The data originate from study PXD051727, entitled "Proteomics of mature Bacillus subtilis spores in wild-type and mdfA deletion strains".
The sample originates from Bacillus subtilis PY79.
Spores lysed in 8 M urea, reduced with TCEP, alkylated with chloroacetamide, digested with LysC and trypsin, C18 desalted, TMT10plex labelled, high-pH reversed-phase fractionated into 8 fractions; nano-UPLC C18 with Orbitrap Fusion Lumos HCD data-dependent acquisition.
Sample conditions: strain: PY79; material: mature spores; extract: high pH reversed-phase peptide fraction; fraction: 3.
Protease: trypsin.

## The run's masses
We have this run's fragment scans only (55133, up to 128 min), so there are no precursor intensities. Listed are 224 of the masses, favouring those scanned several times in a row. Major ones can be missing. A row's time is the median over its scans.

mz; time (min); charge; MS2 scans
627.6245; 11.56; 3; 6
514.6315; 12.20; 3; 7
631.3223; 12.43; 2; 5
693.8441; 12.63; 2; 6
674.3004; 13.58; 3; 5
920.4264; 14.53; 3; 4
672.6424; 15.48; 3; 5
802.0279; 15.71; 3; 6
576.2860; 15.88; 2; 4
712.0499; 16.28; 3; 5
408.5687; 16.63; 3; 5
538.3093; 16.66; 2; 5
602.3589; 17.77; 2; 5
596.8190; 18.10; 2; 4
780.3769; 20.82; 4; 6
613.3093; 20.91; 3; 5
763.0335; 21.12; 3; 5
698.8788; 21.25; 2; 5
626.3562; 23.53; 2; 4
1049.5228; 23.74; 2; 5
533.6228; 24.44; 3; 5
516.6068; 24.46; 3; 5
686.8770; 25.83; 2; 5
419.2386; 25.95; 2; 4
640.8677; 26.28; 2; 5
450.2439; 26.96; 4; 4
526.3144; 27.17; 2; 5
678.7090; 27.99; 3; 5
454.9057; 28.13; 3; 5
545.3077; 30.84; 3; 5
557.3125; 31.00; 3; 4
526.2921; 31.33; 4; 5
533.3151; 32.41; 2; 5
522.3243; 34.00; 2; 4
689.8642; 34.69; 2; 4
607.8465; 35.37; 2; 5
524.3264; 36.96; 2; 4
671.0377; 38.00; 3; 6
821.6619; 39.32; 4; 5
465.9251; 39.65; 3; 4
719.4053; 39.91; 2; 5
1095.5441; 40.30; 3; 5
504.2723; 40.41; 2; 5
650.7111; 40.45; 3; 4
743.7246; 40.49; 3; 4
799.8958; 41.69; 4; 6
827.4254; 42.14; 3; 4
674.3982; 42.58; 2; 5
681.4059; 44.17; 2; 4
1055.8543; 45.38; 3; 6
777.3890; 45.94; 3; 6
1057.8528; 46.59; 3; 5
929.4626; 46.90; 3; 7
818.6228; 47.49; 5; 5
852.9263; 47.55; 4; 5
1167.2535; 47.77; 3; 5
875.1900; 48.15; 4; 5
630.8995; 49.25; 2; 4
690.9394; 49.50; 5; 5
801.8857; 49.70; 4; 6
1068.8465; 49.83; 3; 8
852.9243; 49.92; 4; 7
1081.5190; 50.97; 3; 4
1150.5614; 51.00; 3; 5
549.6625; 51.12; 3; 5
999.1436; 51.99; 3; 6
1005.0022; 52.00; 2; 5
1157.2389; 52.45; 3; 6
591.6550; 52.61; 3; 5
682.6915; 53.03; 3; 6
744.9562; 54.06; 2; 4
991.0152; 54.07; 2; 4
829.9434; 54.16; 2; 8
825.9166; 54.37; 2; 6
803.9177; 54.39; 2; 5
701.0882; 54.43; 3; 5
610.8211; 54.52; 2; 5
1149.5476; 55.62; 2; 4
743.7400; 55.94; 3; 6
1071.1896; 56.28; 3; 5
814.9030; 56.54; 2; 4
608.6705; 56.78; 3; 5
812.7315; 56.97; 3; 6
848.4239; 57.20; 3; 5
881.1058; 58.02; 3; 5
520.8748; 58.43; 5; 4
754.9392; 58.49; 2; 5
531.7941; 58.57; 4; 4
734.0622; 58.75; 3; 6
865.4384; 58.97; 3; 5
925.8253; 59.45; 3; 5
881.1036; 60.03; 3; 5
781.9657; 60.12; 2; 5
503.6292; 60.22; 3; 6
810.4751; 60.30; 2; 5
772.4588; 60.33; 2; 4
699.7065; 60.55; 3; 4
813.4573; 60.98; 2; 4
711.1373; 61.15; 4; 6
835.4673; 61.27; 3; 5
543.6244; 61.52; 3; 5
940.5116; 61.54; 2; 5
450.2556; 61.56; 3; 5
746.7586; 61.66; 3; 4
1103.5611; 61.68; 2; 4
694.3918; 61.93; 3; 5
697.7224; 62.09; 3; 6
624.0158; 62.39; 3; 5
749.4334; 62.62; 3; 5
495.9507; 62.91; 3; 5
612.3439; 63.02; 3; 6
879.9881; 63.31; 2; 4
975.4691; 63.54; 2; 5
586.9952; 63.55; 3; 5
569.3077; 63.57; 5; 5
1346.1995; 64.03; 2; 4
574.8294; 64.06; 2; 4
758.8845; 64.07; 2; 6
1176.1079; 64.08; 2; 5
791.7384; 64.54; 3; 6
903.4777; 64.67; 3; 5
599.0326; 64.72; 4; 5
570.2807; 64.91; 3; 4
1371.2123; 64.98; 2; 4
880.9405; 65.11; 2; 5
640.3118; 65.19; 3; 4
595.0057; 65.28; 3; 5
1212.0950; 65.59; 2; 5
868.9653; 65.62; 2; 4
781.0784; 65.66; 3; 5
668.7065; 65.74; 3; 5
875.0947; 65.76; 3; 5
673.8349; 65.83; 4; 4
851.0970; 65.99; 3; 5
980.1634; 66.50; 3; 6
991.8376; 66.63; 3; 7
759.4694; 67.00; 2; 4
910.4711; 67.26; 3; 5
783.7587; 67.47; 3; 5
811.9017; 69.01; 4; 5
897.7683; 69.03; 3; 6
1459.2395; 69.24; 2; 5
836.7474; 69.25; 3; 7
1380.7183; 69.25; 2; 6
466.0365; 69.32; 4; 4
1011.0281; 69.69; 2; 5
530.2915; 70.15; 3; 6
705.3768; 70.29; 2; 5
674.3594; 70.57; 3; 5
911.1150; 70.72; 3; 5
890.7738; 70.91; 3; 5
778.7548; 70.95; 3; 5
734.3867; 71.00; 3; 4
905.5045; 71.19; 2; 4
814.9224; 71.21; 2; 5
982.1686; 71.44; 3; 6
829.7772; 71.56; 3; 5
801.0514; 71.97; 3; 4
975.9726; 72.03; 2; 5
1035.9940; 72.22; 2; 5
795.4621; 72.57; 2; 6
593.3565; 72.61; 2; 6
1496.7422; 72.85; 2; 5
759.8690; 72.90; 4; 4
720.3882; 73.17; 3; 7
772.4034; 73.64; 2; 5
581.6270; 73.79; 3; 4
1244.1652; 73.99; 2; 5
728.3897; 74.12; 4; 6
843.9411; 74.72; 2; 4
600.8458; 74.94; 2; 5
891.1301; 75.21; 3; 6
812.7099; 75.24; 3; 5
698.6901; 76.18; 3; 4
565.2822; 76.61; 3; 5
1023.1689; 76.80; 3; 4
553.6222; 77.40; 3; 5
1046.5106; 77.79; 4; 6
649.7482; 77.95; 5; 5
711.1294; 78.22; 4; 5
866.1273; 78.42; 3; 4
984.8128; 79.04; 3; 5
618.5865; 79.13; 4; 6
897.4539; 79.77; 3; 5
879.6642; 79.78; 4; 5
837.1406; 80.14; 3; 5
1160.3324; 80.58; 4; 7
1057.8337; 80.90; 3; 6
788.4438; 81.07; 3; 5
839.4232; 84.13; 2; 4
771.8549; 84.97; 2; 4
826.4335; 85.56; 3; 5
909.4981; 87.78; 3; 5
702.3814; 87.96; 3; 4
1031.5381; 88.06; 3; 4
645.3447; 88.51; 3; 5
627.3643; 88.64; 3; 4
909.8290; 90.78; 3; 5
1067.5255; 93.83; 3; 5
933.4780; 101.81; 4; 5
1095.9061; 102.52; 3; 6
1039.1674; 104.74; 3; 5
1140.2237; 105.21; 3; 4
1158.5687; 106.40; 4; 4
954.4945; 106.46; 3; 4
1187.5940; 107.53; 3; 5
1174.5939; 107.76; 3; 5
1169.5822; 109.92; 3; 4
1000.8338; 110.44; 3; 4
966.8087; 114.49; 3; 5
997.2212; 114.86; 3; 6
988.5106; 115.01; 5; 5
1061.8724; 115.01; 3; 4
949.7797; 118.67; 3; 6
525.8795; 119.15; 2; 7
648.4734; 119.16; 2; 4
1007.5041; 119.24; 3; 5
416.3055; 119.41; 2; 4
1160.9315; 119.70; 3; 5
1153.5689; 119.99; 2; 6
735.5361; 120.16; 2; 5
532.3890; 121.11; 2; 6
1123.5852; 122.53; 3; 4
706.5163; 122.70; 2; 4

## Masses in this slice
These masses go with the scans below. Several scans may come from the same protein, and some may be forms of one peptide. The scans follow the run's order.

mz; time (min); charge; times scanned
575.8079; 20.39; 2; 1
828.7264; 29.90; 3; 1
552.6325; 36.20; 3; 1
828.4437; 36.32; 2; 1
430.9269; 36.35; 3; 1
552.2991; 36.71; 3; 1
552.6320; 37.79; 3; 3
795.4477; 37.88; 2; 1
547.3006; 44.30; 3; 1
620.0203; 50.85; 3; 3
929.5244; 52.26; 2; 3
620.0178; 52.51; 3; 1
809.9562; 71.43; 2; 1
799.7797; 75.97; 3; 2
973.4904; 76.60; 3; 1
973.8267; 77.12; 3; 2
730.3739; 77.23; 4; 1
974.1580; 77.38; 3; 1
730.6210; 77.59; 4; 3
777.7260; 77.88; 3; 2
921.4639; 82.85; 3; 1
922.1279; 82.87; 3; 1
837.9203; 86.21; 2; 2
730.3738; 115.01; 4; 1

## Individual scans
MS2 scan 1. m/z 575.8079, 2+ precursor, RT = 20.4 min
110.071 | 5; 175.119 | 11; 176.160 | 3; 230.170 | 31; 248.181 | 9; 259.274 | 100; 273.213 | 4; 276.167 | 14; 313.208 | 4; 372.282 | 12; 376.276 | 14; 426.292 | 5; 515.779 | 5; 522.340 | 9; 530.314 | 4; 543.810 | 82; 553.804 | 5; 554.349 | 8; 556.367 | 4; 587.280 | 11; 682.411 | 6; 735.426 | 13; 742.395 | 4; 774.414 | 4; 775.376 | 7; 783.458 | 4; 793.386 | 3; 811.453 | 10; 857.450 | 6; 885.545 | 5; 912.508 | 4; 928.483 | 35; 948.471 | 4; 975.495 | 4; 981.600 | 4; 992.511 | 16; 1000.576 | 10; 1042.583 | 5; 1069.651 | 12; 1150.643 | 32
Fragment assignments: 175.119 y1, 276.167 y2, 774.414 y6, 426.292 b2-CH4SO, 554.349 b3-CH4SO, 682.411 b4-CH4SO, 811.453 b5-CH4SO, 857.450 b5-H2O, 543.810 precursor-CH4SO++, 230.170 whole tag
Top hit: [TMT6plex]-M[Oxidation]IQQETR
ID confidence: 90%
Source protein: Large ribosomal subunit protein uL14 (rplN, P12875)

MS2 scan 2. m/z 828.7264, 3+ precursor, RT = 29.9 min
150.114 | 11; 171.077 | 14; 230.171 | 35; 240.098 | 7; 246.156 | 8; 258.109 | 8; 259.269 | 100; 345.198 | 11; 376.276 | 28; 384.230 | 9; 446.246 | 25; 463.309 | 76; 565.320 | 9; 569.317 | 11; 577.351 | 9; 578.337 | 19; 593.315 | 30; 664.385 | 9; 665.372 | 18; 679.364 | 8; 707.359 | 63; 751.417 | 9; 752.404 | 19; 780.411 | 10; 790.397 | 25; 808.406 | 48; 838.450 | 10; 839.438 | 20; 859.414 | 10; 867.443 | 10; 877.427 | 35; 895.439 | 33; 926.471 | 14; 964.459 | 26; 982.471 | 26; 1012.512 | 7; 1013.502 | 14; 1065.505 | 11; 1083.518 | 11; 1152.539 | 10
Fragment assignments: 376.276 y1, 463.309 y2, 577.351 y3, 664.385 y4, 751.417 y5, 838.450 y6, 1012.512 y8, 345.198 b1, 446.246 b2, 593.315 b3, 707.359 b4, 808.406 b5, 895.439 b6, 982.471 b7, 1083.518 b8, 790.397 b5-H2O, 877.427 b6-H2O, 964.459 b7-H2O, 1065.505 b8-H2O, 1152.539 b9-H2O, 565.320 a3, 679.364 a4, 780.411 a5, 867.443 a6, 230.171 whole tag
Top hit: [TMT6plex]-DTFNTSSTSNSTSSSSSNSK[TMT6plex]
ID confidence: 99%
Source protein: Foldase protein PrsA (prsA, P24327)

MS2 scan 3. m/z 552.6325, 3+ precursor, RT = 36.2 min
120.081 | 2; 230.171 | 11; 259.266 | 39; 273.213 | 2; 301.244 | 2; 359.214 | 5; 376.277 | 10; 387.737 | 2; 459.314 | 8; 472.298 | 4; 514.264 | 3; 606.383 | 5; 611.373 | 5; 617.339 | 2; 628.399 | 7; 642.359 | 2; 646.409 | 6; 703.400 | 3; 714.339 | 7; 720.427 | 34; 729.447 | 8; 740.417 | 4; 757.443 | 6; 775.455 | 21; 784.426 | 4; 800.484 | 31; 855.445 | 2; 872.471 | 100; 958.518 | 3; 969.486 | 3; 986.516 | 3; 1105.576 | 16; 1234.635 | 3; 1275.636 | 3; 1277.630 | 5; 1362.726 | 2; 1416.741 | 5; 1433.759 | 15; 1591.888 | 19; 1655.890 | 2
Fragment assignments: 376.277 y1, 784.426 y4, 359.214 b1, 472.298 b2, 628.399 b3, 757.443 b4, 872.471 b5, 986.516 b6, 459.314 y2-CH4SO, 606.383 y3-CH4SO, 720.427 y4-CH4SO, 611.373 b3-NH3, 740.417 b4-NH3, 855.445 b5-NH3, 969.486 b6-NH3, 729.447 a4, 958.518 a6, 1655.890 precursor, 514.264 internal LREN[Deamidated], 120.081 imm(F), 230.171 whole tag
Top hit: [TMT6plex]-ELREN[Deamidated]NFM[Oxidation]K[TMT6plex]
ID confidence: 99%
Source protein: Large ribosomal subunit protein uL14 (rplN, P12875)

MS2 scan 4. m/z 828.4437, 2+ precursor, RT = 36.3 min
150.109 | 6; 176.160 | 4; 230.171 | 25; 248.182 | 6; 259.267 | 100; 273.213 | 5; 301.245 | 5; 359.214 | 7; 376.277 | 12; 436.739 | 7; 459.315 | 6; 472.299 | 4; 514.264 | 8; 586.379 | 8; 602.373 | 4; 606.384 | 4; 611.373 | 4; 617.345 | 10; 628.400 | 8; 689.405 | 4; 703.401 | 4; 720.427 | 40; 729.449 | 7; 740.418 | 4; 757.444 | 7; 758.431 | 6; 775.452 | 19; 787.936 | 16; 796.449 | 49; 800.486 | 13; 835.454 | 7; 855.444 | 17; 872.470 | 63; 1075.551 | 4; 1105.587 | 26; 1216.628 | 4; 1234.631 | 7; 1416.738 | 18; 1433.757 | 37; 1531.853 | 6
The same neutral mass as scan 3, at another charge and at about the same time. The peaks in common include scan 3's b1, b2, b3, b4, b5 and y1.
Fragment assignments: 376.277 y1, 359.214 b1, 472.299 b2, 628.400 b3, 757.444 b4, 872.470 b5, 436.739 b5++, 459.315 y2-CH4SO, 606.384 y3-CH4SO, 720.427 y4-CH4SO, 835.454 y5-CH4SO, 611.373 b3-NH3, 740.418 b4-NH3, 855.444 b5-NH3, 1216.628 b8-CH4SO, 729.449 a4, 796.449 precursor-CH4SO++, 514.264 internal LREN[Deamidated], 230.171 whole tag
Top hit: [TMT6plex]-ELREN[Deamidated]NFM[Oxidation]K[TMT6plex]
ID confidence: 98%
Source protein: Large ribosomal subunit protein uL14 (rplN, P12875)

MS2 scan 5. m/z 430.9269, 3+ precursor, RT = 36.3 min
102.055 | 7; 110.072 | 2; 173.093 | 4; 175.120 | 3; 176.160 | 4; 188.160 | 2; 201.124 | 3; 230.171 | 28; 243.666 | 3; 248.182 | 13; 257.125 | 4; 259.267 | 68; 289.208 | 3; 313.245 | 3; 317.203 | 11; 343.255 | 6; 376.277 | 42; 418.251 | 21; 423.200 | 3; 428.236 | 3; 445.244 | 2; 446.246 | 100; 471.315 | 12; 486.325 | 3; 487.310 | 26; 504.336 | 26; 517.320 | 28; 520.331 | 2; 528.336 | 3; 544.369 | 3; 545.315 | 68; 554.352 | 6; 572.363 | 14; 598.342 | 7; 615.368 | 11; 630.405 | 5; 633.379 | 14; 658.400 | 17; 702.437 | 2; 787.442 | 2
Fragment assignments: 376.277 y1, 504.336 y2, 633.379 y3, 317.203 b1, 446.246 b2, 545.315 b3, 658.400 b4, 787.442 b5, 486.325 y2-H2O, 487.310 y2-NH3, 615.368 y3-H2O, 428.236 b2-H2O, 289.208 a1, 418.251 a2, 517.320 a3, 630.405 a4, 102.055 imm(E), 230.171 whole tag
Top hit: [TMT6plex]-SEVLEQK[TMT6plex]
ID confidence: 99%
Source protein: Foldase protein PrsA (prsA, P24327)

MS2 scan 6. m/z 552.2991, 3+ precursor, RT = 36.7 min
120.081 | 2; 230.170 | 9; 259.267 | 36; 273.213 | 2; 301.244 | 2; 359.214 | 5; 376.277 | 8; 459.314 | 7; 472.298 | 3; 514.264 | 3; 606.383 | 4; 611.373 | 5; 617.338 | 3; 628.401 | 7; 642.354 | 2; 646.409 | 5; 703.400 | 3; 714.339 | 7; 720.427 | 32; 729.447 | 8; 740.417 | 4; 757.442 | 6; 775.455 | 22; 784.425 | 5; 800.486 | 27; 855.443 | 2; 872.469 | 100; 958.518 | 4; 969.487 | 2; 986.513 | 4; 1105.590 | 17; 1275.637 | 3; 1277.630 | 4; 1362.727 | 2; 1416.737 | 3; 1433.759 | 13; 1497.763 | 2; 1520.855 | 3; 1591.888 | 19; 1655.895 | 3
Compared with scan 4, this peptide measures about 1.00 Da lighter. The peaks in common include that scan's b1, b2, b3, b4 and y1.
Fragment assignments: 376.277 y1, 784.425 y4, 514.264 y6++, 359.214 b1, 472.298 b2, 628.401 b3, 757.442 b4, 459.314 y2-CH4SO, 606.383 y3-CH4SO, 720.427 y4-CH4SO, 611.373 b3-NH3, 740.417 b4-NH3, 729.447 a4, 120.081 imm(F), 230.170 whole tag
Top hit: [TMT6plex]-ELRENNFM[Oxidation]K[TMT6plex]
ID confidence: 90%
Source protein: Large ribosomal subunit protein uL14 (rplN, P12875)

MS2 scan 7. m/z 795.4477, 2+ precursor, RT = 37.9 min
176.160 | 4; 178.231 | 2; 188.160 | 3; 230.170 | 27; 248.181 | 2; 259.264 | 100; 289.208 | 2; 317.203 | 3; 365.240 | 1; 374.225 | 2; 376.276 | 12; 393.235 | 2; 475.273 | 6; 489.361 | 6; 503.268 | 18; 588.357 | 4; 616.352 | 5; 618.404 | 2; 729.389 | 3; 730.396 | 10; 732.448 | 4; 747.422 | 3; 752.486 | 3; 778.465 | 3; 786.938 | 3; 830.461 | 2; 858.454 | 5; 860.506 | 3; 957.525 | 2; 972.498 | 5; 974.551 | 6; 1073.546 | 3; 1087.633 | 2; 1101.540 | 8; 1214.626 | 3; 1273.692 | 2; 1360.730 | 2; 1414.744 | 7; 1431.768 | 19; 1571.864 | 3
Fragment assignments: 376.276 y1, 489.361 y2, 618.404 y3, 732.448 y4, 860.506 y5, 974.551 y6, 1087.633 y7, 1273.692 y9, 317.203 b1, 374.225 b2, 503.268 b3, 616.352 b4, 730.396 b5, 858.454 b6, 972.498 b7, 1101.540 b8, 1214.626 b9, 957.525 y6-NH3, 289.208 a1, 475.273 a3, 588.357 a4, 830.461 a6, 1073.546 a8, 786.938 precursor-NH3++, 230.170 whole tag
Top hit: [TMT6plex]-SGEINQNELK[TMT6plex]
ID confidence: 99%
Source protein: UPF0053 protein YrkA (yrkA, P54428)

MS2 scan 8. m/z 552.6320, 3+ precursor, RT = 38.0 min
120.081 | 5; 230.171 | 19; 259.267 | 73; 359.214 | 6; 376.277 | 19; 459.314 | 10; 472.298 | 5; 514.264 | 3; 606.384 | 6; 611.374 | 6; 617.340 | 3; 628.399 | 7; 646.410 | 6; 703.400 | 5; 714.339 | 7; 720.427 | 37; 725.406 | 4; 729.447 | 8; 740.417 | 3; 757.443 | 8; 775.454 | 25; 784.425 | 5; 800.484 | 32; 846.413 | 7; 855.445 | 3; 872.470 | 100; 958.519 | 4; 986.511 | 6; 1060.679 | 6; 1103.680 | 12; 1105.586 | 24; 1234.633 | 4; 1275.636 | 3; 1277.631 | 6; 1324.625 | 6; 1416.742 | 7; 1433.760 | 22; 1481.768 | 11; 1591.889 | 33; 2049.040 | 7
Same neutral mass as scan 4, at another charge, but 2 min later. Shared peaks include scan 4's b1, b2, b3, b4, b5 and y1.
Fragment assignments: 376.277 y1, 784.425 y4, 359.214 b1, 472.298 b2, 628.399 b3, 757.443 b4, 872.470 b5, 986.511 b6, 459.314 y2-CH4SO, 606.384 y3-CH4SO, 720.427 y4-CH4SO, 611.374 b3-NH3, 740.417 b4-NH3, 855.445 b5-NH3, 729.447 a4, 958.519 a6, 514.264 internal LREN[Deamidated], 120.081 imm(F), 230.171 whole tag
Top hit: [TMT6plex]-ELREN[Deamidated]NFM[Oxidation]K[TMT6plex]
ID confidence: 99%
Source protein: Large ribosomal subunit protein uL14 (rplN, P12875)

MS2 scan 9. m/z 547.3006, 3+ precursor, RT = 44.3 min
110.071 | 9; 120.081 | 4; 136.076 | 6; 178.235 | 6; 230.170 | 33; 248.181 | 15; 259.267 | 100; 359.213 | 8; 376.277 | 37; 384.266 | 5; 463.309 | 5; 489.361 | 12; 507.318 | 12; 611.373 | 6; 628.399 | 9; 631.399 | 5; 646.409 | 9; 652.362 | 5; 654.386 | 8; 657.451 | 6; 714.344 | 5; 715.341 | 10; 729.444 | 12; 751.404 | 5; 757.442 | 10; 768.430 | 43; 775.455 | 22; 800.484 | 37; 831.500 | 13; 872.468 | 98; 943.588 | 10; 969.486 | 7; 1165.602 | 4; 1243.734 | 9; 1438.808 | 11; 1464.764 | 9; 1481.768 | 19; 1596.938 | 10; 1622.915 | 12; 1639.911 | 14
Relative to scan 4, the neutral mass is about 15.99 Da lighter. Shared peaks include that scan's b1, b3, b4, b5 and y1.
Fragment assignments: 376.277 y1, 507.318 y2, 654.386 y3, 768.430 y4, 359.213 b1, 628.399 b3, 757.442 b4, 872.468 b5, 751.404 y4-NH3, 611.373 b3-NH3, 969.486 b6-NH3, 729.444 a4, 120.081 imm(F), 230.170 whole tag
Top hit: [TMT6plex]-ELREN[Deamidated]NFMK[TMT6plex]
ID confidence: 99%
Source protein: Large ribosomal subunit protein uL14 (rplN, P12875)

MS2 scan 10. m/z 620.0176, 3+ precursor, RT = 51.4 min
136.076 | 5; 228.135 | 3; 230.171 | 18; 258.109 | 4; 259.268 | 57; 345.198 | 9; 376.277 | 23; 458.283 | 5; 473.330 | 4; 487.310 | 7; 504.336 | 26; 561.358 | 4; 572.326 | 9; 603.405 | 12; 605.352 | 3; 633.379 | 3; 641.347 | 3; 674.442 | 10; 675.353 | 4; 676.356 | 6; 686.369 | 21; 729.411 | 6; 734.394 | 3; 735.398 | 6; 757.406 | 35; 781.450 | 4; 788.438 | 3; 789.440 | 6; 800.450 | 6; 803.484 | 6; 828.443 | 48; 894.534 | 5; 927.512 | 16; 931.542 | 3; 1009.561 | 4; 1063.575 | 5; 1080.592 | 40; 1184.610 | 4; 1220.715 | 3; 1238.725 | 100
Fragment assignments: 376.277 y1, 504.336 y2, 603.405 y3, 674.442 y4, 803.484 y5, 931.542 y6, 572.326 b3, 686.369 b4, 757.406 b5, 828.443 b6, 927.512 b7, 1184.610 b9, 487.310 y2-NH3, 729.411 a5, 800.450 a6, 228.135 internal VQ, 258.109 internal QE, 230.171 whole tag
Top hit: [TMT6plex]-LNDNAAVQEAVQK[TMT6plex]
ID confidence: 98%
Source protein: Foldase protein PrsA (prsA, P24327)

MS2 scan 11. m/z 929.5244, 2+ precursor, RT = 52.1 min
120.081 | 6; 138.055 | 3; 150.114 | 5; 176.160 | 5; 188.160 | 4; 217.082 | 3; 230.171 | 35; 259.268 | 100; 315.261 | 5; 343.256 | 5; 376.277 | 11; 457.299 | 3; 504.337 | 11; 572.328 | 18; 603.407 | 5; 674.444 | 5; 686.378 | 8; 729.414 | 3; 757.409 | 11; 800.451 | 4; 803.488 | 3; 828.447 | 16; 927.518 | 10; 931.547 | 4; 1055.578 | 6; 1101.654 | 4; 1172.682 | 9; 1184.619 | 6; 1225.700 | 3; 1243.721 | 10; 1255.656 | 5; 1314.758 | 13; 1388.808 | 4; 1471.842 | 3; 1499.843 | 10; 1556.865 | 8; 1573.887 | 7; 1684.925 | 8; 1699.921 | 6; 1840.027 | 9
Same neutral mass as scan 10, in a different charge state. Shared peaks include that scan's b7, b9, y1, y2, y3, y4, y5 and y6.
Fragment assignments: 376.277 y1, 504.337 y2, 603.407 y3, 674.444 y4, 803.488 y5, 931.547 y6, 1101.654 y8, 1172.682 y9, 343.256 b1, 457.299 b2, 572.328 b3, 686.378 b4, 757.409 b5, 828.447 b6, 927.518 b7, 1055.578 b8, 1184.619 b9, 1255.656 b10, 315.261 a1, 729.414 a5, 800.451 a6, 230.171 whole tag
Top hit: [TMT6plex]-LNDNAAVQEAVQK[TMT6plex]
ID confidence: 99%
Source protein: Foldase protein PrsA (prsA, P24327)

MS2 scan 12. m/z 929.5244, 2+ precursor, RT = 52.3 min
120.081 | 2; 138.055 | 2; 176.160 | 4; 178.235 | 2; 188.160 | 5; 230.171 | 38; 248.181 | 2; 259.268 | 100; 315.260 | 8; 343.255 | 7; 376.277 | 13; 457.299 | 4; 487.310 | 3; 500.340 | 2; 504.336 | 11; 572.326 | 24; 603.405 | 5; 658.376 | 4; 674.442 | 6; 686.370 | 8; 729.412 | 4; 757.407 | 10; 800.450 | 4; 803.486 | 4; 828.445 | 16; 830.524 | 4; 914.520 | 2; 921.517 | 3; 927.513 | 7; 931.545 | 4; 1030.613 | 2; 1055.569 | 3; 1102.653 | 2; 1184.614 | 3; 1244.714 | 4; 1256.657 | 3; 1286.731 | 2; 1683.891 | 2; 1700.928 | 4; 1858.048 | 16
Same precursor as scan 11 and at about the same time. The peaks in common include that scan's b8, b9, y1, y2, y3, y4, y5 and y6.
Fragment assignments: 376.277 y1, 504.336 y2, 603.405 y3, 674.442 y4, 803.486 y5, 931.545 y6, 1030.613 y7, 1286.731 y10, 343.255 b1, 457.299 b2, 572.326 b3, 686.370 b4, 757.407 b5, 828.445 b6, 927.513 b7, 1055.569 b8, 1184.614 b9, 487.310 y2-NH3, 914.520 y6-NH3, 315.260 a1, 658.376 a4, 729.412 a5, 800.450 a6, 1858.048 precursor, 230.171 whole tag
Top hit: [TMT6plex]-LNDNAAVQEAVQK[TMT6plex]
ID confidence: 99%
Source protein: Foldase protein PrsA (prsA, P24327)

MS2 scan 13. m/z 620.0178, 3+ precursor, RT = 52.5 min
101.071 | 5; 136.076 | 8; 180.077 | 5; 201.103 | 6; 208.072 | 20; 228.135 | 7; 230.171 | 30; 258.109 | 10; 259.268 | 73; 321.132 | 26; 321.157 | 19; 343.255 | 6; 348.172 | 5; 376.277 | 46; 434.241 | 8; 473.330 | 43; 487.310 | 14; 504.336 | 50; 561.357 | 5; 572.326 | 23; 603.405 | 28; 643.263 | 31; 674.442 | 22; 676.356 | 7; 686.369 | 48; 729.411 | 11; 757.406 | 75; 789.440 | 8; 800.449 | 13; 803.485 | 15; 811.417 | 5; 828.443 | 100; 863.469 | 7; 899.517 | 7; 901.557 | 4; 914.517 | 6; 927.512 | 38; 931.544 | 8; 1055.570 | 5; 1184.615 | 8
The same precursor as scan 10. Shared peaks include scan 10's b7, b9, y1, y2, y3, y4, y5 and y6.
Fragment assignments: 376.277 y1, 504.336 y2, 603.405 y3, 674.442 y4, 803.485 y5, 931.544 y6, 343.255 b1, 572.326 b3, 686.369 b4, 757.406 b5, 828.443 b6, 927.512 b7, 1055.570 b8, 1184.615 b9, 487.310 y2-NH3, 914.517 y6-NH3, 811.417 b6-NH3, 729.411 a5, 800.449 a6, 899.517 a7, 228.135 internal VQ, 258.109 internal QE, 101.071 imm(Q), 230.171 whole tag
Top hit: [TMT6plex]-LNDNAAVQEAVQK[TMT6plex]
ID confidence: 99%
Source protein: Foldase protein PrsA (prsA, P24327)

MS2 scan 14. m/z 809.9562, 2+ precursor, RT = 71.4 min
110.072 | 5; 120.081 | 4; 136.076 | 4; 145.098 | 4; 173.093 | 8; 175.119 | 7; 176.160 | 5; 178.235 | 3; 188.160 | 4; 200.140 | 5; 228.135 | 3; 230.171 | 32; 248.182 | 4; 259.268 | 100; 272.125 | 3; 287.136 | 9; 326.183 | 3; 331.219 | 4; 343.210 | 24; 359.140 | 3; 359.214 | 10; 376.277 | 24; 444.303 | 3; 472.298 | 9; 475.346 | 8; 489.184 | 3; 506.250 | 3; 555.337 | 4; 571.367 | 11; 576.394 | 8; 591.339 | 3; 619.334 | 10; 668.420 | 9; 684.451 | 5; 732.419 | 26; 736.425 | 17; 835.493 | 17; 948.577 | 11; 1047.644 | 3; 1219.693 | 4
Fragment assignments: 376.277 y1, 475.346 y2, 576.394 y3, 736.425 y4, 835.493 y5, 948.577 y6, 1047.644 y7, 1219.693 y9, 173.093 b2, 287.136 b3, 145.098 a2, 272.125 internal GDV, 230.171 whole tag
Top hit: TANIGDVIVC[Carbamidomethyl]TVK[TMT6plex]
ID confidence: 99%
Source protein: Large ribosomal subunit protein uL14 (rplN, P12875)

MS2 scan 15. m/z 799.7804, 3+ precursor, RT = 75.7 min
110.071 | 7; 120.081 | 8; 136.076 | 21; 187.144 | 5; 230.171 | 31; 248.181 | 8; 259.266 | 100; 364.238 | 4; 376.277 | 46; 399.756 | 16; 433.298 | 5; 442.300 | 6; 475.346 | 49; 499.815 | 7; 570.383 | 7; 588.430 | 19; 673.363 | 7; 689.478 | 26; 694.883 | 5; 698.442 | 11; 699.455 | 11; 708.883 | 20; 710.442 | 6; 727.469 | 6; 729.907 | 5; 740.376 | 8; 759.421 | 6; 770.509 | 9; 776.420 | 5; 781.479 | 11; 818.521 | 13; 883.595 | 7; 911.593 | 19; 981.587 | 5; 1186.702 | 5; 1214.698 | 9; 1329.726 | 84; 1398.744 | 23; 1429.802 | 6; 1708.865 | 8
Fragment assignments: 376.277 y1, 475.346 y2, 588.430 y3, 689.478 y4, 818.521 y5, 981.587 y6, 727.469 b4, 364.238 b4++, 399.756 b5++, 911.593 b6, 499.815 b7++, 1214.698 b9, 1329.726 b10, 708.883 b11++, 1708.865 b13, 710.442 b4-NH3, 781.479 b5-NH3, 1398.744 b11-H2O, 883.595 a6, 1186.702 a9, 136.076 imm(Y), 230.171 whole tag
Top hit: [TMT6plex]-REIVAISSEDSYETIVK[TMT6plex]
ID confidence: 99%
Source protein: UPF0053 protein YrkA (yrkA, P54428)

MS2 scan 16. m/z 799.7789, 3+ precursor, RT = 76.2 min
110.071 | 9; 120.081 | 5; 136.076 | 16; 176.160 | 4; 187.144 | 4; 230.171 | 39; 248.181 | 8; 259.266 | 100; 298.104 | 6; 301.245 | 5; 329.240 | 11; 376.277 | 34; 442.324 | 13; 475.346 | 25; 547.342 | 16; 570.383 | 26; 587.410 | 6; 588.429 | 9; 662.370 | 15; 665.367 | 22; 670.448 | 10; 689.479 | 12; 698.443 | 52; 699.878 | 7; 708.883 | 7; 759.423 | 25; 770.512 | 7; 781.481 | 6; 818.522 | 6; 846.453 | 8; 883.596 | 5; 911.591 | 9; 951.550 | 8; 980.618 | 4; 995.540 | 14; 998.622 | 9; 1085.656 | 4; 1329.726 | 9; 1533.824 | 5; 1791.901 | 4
The same precursor as scan 15. Shared peaks include scan 15's b6, b10, b11++, y1, y2, y3, y4 and y5.
Fragment assignments: 376.277 y1, 475.346 y2, 588.429 y3, 689.479 y4, 818.522 y5, 911.591 b6, 998.622 b7, 1085.656 b8, 1329.726 b10, 665.367 b10++, 708.883 b11++, 781.481 b5-NH3, 980.618 b7-H2O, 699.878 b11-H2O++, 1791.901 b14-H2O, 883.596 a6, 136.076 imm(Y), 230.171 whole tag
Top hit: [TMT6plex]-REIVAISSEDSYETIVK[TMT6plex]
ID confidence: 99%
Source protein: UPF0053 protein YrkA (yrkA, P54428)

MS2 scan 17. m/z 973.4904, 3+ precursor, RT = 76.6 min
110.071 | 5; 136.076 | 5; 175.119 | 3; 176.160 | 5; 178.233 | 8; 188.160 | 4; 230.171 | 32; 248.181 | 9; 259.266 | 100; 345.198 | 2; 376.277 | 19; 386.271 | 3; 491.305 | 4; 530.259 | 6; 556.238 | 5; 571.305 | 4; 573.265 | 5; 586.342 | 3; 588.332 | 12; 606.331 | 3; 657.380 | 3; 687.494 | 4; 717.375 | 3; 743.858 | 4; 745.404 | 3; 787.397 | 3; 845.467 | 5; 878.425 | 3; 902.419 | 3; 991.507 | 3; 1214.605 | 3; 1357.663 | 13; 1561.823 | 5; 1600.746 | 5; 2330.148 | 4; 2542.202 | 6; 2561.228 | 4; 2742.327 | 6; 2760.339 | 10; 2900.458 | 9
Fragment assignments: 376.277 y1, 491.305 y2, 606.331 y3, 1561.823 y11, 386.271 b1, 588.332 b3, 1357.663 b10, 743.858 b11++, 1600.746 b12, 1214.605 b19++, 745.404 y4-NH3, 571.305 b3-NH3, 878.425 b6-NH3, 991.507 b7-NH3, 136.076 imm(Y), 230.171 whole tag
Top hit: [TMT6plex]-RSDGSYISFDENAC[Carbamidomethyl]VIIRDDK[TMT6plex]
ID confidence: 90%
Source protein: Large ribosomal subunit protein uL14 (rplN, P12875)

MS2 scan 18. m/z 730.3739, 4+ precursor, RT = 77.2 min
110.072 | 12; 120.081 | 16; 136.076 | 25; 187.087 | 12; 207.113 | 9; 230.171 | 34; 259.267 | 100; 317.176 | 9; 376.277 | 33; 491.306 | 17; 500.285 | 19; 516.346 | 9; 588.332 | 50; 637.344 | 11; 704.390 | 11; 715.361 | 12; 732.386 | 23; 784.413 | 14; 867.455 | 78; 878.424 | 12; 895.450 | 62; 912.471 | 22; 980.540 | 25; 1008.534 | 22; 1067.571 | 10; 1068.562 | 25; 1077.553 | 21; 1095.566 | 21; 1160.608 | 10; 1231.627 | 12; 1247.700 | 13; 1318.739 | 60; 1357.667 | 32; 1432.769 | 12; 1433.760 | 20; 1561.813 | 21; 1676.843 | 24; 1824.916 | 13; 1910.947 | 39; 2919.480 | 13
The same neutral mass as scan 17, in a different charge state. Shared peaks include scan 17's b3, b10, y1, y2 and y11.
Fragment assignments: 376.277 y1, 491.306 y2, 1247.700 y8, 1318.739 y9, 1561.813 y11, 1676.843 y12, 912.471 y13++, 1910.947 y14, 588.332 b3, 732.386 b5, 895.450 b6, 1008.534 b7, 1095.566 b8, 1357.667 b10, 715.361 b5-NH3, 878.424 b6-NH3, 1077.553 b8-H2O, 704.390 a5, 867.455 a6, 980.540 a7, 1067.571 a8, 120.081 imm(F), 136.076 imm(Y), 230.171 whole tag
Top hit: [TMT6plex]-RSDGSYISFDENAC[Carbamidomethyl]VIIRDDK[TMT6plex]
ID confidence: 99%
Source protein: Large ribosomal subunit protein uL14 (rplN, P12875)

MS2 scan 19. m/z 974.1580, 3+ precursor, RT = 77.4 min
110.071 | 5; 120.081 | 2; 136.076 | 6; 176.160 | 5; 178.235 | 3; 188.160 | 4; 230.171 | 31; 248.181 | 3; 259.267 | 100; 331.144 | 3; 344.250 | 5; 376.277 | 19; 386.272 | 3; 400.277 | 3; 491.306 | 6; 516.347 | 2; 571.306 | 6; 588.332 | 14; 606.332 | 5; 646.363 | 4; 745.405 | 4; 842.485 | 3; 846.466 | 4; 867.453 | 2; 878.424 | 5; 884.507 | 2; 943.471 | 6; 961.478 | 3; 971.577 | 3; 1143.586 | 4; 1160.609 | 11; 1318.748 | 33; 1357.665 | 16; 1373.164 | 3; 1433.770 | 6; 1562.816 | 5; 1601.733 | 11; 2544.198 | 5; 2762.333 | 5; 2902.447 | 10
Fragment assignments: 376.277 y1, 491.306 y2, 606.332 y3, 1318.748 y9, 1433.770 y10, 1562.816 y11, 386.272 b1, 588.332 b3, 1357.665 b10, 1601.733 b12, 2544.198 b20, 745.405 y4-NH3, 971.577 y6-NH3, 571.306 b3-NH3, 878.424 b6-NH3, 331.144 internal AC[Carbamidomethyl]V, 120.081 imm(F), 136.076 imm(Y), 230.171 whole tag
Top hit: [TMT6plex]-RSDGSYISFDEN[Deamidated]AC[Carbamidomethyl]VIIRDDK[TMT6plex] at M+1
ID confidence: 90%
Source protein: Large ribosomal subunit protein uL14 (rplN, P12875)

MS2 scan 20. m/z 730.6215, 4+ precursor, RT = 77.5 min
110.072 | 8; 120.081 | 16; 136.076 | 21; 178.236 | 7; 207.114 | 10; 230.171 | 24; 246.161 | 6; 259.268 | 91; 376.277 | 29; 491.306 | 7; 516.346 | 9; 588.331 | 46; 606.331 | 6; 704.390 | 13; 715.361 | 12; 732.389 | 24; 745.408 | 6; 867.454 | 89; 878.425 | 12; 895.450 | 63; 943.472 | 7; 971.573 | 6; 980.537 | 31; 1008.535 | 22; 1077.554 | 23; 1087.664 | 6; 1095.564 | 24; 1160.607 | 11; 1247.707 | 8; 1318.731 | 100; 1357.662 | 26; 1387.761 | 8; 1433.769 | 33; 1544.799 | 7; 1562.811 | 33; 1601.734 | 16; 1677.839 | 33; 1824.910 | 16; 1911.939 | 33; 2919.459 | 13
Compared with scan 18, the neutral mass is about 0.99 Da heavier. Recurring here: scan 18's b6, b7, b8, b10, y1, y2, y8 and y9. Moved by the same mass: that scan's y11 to 1562.811, y12 to 1677.839, y14 to 1911.939.
Fragment assignments: 376.277 y1, 491.306 y2, 606.331 y3, 1087.664 y7, 1247.707 y8, 1318.731 y9, 1433.769 y10, 1562.811 y11, 1677.839 y12, 1824.910 y13, 1911.939 y14, 588.331 b3, 732.389 b5, 895.450 b6, 1008.535 b7, 1095.564 b8, 1357.662 b10, 1601.734 b12, 745.408 y4-NH3, 971.573 y6-NH3, 1544.799 y11-H2O, 715.361 b5-NH3, 878.425 b6-NH3, 1077.554 b8-H2O, 704.390 a5, 867.454 a6, 980.537 a7, 2919.459 precursor, 120.081 imm(F), 136.076 imm(Y), 230.171 whole tag
Top hit: [TMT6plex]-RSDGSYISFDEN[Deamidated]AC[Carbamidomethyl]VIIRDDK[TMT6plex]
ID confidence: 98%
Source protein: Large ribosomal subunit protein uL14 (rplN, P12875)

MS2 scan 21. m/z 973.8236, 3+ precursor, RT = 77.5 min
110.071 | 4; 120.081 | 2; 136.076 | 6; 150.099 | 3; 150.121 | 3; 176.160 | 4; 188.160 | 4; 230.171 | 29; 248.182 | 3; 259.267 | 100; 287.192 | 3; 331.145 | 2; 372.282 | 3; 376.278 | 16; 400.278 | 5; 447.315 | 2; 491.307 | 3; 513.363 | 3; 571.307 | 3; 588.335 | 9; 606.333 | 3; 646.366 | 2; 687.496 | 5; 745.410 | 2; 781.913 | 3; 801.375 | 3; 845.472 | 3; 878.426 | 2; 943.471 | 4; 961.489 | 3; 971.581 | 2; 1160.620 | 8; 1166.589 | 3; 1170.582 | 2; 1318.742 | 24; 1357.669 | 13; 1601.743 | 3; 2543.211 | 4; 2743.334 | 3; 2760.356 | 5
Same neutral mass as scan 20, at another charge and at about the same time. Shared peaks include that scan's b3, b10, b12, y1, y2, y3 and y9.
Fragment assignments: 376.278 y1, 491.307 y2, 606.333 y3, 1318.742 y9, 781.913 y11++, 1166.589 y18++, 588.335 b3, 1357.669 b10, 1601.743 b12, 801.375 b12++, 745.410 y4-NH3, 971.581 y6-NH3, 571.307 b3-NH3, 878.426 b6-NH3, 331.145 internal AC[Carbamidomethyl]V, 120.081 imm(F), 136.076 imm(Y), 230.171 whole tag
Top hit: [TMT6plex]-RSDGSYISFDEN[Deamidated]AC[Carbamidomethyl]VIIRDDK[TMT6plex]
ID confidence: 90%
Source protein: Large ribosomal subunit protein uL14 (rplN, P12875)

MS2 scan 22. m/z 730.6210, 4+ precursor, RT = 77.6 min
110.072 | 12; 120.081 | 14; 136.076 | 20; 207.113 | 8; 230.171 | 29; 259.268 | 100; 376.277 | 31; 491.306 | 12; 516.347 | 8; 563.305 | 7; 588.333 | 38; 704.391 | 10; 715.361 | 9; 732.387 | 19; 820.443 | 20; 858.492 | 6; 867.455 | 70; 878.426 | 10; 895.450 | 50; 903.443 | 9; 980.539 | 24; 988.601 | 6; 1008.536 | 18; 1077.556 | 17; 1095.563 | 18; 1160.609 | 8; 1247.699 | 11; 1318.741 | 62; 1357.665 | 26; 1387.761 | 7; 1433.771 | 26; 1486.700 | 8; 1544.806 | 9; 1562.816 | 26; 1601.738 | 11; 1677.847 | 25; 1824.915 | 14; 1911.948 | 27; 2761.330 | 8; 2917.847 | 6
Same precursor as scan 20 and at about the same time. Shared peaks include that scan's y2, y8, y9, y10, y11, y12, y13 and y14.
Fragment assignments: 376.277 y1, 491.306 y2, 988.601 y6, 1247.699 y8, 1318.741 y9, 1433.771 y10, 1562.816 y11, 1677.847 y12, 1824.915 y13, 1911.948 y14, 588.333 b3, 732.387 b5, 895.450 b6, 1008.536 b7, 1095.563 b8, 1357.665 b10, 1486.700 b11, 1601.738 b12, 858.492 y5-NH3, 1544.806 y11-H2O, 715.361 b5-NH3, 878.426 b6-NH3, 1077.556 b8-H2O, 704.391 a5, 867.455 a6, 980.539 a7, 120.081 imm(F), 136.076 imm(Y), 230.171 whole tag
Top hit: [TMT6plex]-RSDGSYISFDEN[Deamidated]AC[Carbamidomethyl]VIIRDDK[TMT6plex]
ID confidence: 99%
Source protein: Large ribosomal subunit protein uL14 (rplN, P12875)

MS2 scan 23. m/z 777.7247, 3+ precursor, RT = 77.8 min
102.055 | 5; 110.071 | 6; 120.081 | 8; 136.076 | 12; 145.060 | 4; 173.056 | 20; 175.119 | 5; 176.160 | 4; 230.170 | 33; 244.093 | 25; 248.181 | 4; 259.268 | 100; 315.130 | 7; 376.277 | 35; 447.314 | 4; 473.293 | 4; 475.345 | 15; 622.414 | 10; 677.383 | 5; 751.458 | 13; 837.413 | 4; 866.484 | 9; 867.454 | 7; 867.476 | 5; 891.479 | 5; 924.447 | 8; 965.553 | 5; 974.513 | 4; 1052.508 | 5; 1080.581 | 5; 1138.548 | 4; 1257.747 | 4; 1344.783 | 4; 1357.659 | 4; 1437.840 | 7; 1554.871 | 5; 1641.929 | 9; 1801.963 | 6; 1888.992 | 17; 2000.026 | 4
Fragment assignments: 175.119 y1, 974.513 y8, 1357.659 b10, 102.055 imm(E), 120.081 imm(F), 136.076 imm(Y), 230.170 whole tag
Top hit: [TMT6plex]-RSDGSYISFDENAC[Carbamidomethyl]VIIR
ID confidence: 60%
Source protein: Large ribosomal subunit protein uL14 (rplN, P12875), if the peptide is right

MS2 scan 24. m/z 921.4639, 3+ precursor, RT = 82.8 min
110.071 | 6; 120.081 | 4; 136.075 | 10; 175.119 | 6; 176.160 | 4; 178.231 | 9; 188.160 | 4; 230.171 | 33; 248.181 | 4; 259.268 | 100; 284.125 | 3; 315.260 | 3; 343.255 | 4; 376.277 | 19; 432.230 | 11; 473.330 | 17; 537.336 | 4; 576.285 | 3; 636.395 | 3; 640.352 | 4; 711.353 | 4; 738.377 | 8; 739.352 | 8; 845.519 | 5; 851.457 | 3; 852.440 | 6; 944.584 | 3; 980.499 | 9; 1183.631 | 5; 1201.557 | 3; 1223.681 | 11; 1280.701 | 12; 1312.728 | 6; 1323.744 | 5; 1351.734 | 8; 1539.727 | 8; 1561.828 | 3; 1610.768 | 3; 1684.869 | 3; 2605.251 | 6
Relative to scan 17, this peptide measures about 156.08 Da lighter. The peaks in common include scan 17's y1 and y11. Moved by the same mass: that scan's b10 to 1201.557 (b9 here).
Fragment assignments: 376.277 y1, 1561.828 y11, 432.230 b2, 576.285 b4, 739.352 b5, 852.440 b6, 1201.557 b9, 711.353 a5, 120.081 imm(F), 136.075 imm(Y), 230.171 whole tag
Top hit: [TMT6plex]-SDGSYISFDENAC[Carbamidomethyl]VIIRDDK[TMT6plex]
ID confidence: 90%
Source protein: Large ribosomal subunit protein uL14 (rplN, P12875)
Looks chimeric with: [TMT6plex]-EQHNLEISDQDAVAYALYPK[TMT6plex]/3 at m/z 921.48, with 473.330 y2, 636.395 y3, 738.377 b4, 851.457 b5, 980.499 b6

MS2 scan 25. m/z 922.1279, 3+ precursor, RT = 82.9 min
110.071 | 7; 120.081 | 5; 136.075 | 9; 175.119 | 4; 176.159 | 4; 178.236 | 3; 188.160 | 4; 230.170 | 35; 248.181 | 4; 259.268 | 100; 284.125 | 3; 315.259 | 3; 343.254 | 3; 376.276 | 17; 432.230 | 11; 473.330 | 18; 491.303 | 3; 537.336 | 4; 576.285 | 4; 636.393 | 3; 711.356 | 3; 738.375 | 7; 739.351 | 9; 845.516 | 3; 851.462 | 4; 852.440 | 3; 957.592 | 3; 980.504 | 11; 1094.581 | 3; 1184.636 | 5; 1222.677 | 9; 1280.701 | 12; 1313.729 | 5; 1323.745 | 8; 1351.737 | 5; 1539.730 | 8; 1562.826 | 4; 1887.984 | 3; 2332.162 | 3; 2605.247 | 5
Fragment assignments: 376.276 y1, 491.303 y2, 432.230 b2, 576.285 b4, 739.351 b5, 852.440 b6, 711.356 a5, 120.081 imm(F), 136.075 imm(Y), 230.170 whole tag
Top hit: [TMT6plex]-SDGSYISFDENAC[Carbamidomethyl]VIIRDDK[TMT6plex] at M+2
ID confidence: 50%
Also possible: [TMT6plex]-SDGSYISFDEN[Deamidated]AC[Carbamidomethyl]VIIRDDK[TMT6plex] at M+1 [40%]
Either deamidation, or the instrument picked a heavier isotope.
Source protein: Large ribosomal subunit protein uL14 (rplN, P12875)

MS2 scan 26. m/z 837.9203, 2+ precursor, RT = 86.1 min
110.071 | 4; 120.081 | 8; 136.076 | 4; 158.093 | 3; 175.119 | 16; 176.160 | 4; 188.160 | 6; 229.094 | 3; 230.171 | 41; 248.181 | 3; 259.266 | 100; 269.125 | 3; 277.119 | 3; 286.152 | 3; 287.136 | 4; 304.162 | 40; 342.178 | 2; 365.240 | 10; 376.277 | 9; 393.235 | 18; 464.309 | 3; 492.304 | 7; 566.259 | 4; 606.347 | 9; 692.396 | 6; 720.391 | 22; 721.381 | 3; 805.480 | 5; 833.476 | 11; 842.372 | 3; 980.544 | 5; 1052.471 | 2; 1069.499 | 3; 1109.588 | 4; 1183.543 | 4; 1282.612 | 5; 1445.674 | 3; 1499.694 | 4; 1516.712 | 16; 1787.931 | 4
Fragment assignments: 175.119 y1, 304.162 y2, 566.259 y4, 842.372 y6, 1069.499 y8, 1183.543 y9, 1282.612 y10, 393.235 b1, 492.304 b2, 606.347 b3, 720.391 b4, 833.476 b5, 980.544 b6, 1109.588 b7, 158.093 y1-NH3, 286.152 y2-H2O, 287.136 y2-NH3, 1052.471 y8-NH3, 365.240 a1, 464.309 a2, 692.396 a4, 805.480 a5, 229.094 internal NN, 277.119 internal FE, 342.178 internal NNI, 120.081 imm(F), 136.076 imm(Y), 230.171 whole tag
Top hit: [TMT6plex]-YVNNIFEFDER
ID confidence: 99%
Source protein: UPF0053 protein YrkA (yrkA, P54428)

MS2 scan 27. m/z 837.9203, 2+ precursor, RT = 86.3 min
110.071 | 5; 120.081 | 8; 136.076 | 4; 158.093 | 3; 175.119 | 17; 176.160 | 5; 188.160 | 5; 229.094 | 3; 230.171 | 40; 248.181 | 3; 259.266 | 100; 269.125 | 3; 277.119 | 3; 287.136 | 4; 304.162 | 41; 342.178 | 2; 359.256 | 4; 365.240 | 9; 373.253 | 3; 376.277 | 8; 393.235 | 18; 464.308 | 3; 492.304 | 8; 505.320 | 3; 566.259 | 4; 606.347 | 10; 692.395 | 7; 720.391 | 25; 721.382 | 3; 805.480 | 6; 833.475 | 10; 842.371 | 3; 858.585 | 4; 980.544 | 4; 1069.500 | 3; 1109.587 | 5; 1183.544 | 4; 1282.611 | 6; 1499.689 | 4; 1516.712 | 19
Same precursor as scan 26 and at about the same time. Recurring here: scan 26's b7, y1, y2, y4, y6, y8, y9 and y10.
Fragment assignments: 175.119 y1, 304.162 y2, 566.259 y4, 842.371 y6, 1069.500 y8, 1183.544 y9, 1282.611 y10, 393.235 b1, 492.304 b2, 606.347 b3, 720.391 b4, 833.475 b5, 980.544 b6, 1109.587 b7, 158.093 y1-NH3, 287.136 y2-NH3, 365.240 a1, 464.308 a2, 692.395 a4, 805.480 a5, 229.094 internal NN, 277.119 internal FE, 342.178 internal NNI, 120.081 imm(F), 136.076 imm(Y), 230.171 whole tag
Top hit: [TMT6plex]-YVNNIFEFDER
ID confidence: 99%
Source protein: UPF0053 protein YrkA (yrkA, P54428)

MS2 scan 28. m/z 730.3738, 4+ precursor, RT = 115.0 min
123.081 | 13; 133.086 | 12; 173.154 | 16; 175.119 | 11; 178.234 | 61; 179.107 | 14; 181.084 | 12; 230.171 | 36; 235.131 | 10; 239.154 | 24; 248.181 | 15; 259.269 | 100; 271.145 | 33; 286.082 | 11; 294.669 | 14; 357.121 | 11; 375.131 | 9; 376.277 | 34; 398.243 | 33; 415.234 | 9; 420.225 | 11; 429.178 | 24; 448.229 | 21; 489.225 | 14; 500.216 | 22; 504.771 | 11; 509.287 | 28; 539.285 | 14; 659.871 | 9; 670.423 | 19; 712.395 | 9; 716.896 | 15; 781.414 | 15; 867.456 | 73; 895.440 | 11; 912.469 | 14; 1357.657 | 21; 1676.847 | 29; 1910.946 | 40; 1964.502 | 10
The same precursor as scan 18, but 38 min later. Recurring here: that scan's b6, b10, y1, y12, y13++ and y14.
Fragment assignments: 376.277 y1, 659.871 y9++, 716.896 y10++, 781.414 y11++, 1676.847 y12, 912.469 y13++, 1910.946 y14, 294.669 b3++, 895.440 b6, 448.229 b6++, 504.771 b7++, 1357.657 b10, 539.285 b8-H2O++, 867.456 a6, 230.171 whole tag
Top hit: [TMT6plex]-RSDGSYISFDENAC[Carbamidomethyl]VIIRDDK[TMT6plex]
ID confidence: 90%
Source protein: Large ribosomal subunit protein uL14 (rplN, P12875)

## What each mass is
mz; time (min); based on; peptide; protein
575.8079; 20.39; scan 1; [TMT6plex]-M[Oxidation]IQQETR; rplN
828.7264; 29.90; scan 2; [TMT6plex]-DTFNTSSTSNSTSSSSSNSK[TMT6plex]; prsA
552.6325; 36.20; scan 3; [TMT6plex]-ELREN[Deamidated]NFM[Oxidation]K[TMT6plex]; rplN
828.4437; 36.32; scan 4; [TMT6plex]-ELREN[Deamidated]NFM[Oxidation]K[TMT6plex]; rplN
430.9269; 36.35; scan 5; [TMT6plex]-SEVLEQK[TMT6plex]; prsA
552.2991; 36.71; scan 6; [TMT6plex]-ELRENNFM[Oxidation]K[TMT6plex]; rplN
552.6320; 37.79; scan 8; [TMT6plex]-ELREN[Deamidated]NFM[Oxidation]K[TMT6plex]; rplN
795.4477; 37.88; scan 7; [TMT6plex]-SGEINQNELK[TMT6plex]; yrkA
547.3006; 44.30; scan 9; [TMT6plex]-ELREN[Deamidated]NFMK[TMT6plex]; rplN
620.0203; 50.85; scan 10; [TMT6plex]-LNDNAAVQEAVQK[TMT6plex]; prsA
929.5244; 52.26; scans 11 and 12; [TMT6plex]-LNDNAAVQEAVQK[TMT6plex]; prsA
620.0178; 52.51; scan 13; [TMT6plex]-LNDNAAVQEAVQK[TMT6plex]; prsA
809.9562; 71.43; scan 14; TANIGDVIVC[Carbamidomethyl]TVK[TMT6plex]; rplN
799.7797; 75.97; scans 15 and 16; [TMT6plex]-REIVAISSEDSYETIVK[TMT6plex]; yrkA
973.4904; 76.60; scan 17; [TMT6plex]-RSDGSYISFDENAC[Carbamidomethyl]VIIRDDK[TMT6plex]; rplN
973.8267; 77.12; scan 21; [TMT6plex]-RSDGSYISFDEN[Deamidated]AC[Carbamidomethyl]VIIRDDK[TMT6plex]; rplN
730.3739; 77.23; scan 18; [TMT6plex]-RSDGSYISFDENAC[Carbamidomethyl]VIIRDDK[TMT6plex]; rplN
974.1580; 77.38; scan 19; [TMT6plex]-RSDGSYISFDEN[Deamidated]AC[Carbamidomethyl]VIIRDDK[TMT6plex] at M+1; rplN
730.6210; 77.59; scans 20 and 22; [TMT6plex]-RSDGSYISFDEN[Deamidated]AC[Carbamidomethyl]VIIRDDK[TMT6plex]; rplN
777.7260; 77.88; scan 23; [TMT6plex]-RSDGSYISFDENAC[Carbamidomethyl]VIIR (uncertain); rplN, if the peptide is right
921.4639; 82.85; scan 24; [TMT6plex]-SDGSYISFDENAC[Carbamidomethyl]VIIRDDK[TMT6plex]; rplN
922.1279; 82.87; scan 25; [TMT6plex]-SDGSYISFDENAC[Carbamidomethyl]VIIRDDK[TMT6plex] at M+2 (uncertain); rplN
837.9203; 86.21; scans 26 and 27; [TMT6plex]-YVNNIFEFDER; yrkA
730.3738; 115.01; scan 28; [TMT6plex]-RSDGSYISFDENAC[Carbamidomethyl]VIIRDDK[TMT6plex]; rplN

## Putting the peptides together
- Scans 1, 3, 4, 6, 8, 9, 14, 17, 18, 19, 20, 21, 22, 24, 25 and 28: 5 peptides of Large ribosomal subunit protein uL14 (rplN, P12875). These scans cover residues 1-7, 32-44, 71-91 and 105-113 of its 122 residues. Scan 23 may belong here too.
- Scans 2, 5, 10, 11, 12 and 13: 3 peptides of Foldase protein PrsA (prsA, P24327). These scans cover residues 238-257 and 273-292 of its 292 residues.
- Scans 7, 15, 16, 26 and 27: 3 peptides of UPF0053 protein YrkA (yrkA, P54428). These scans cover residues 194-214 and 224-240 of its 434 residues.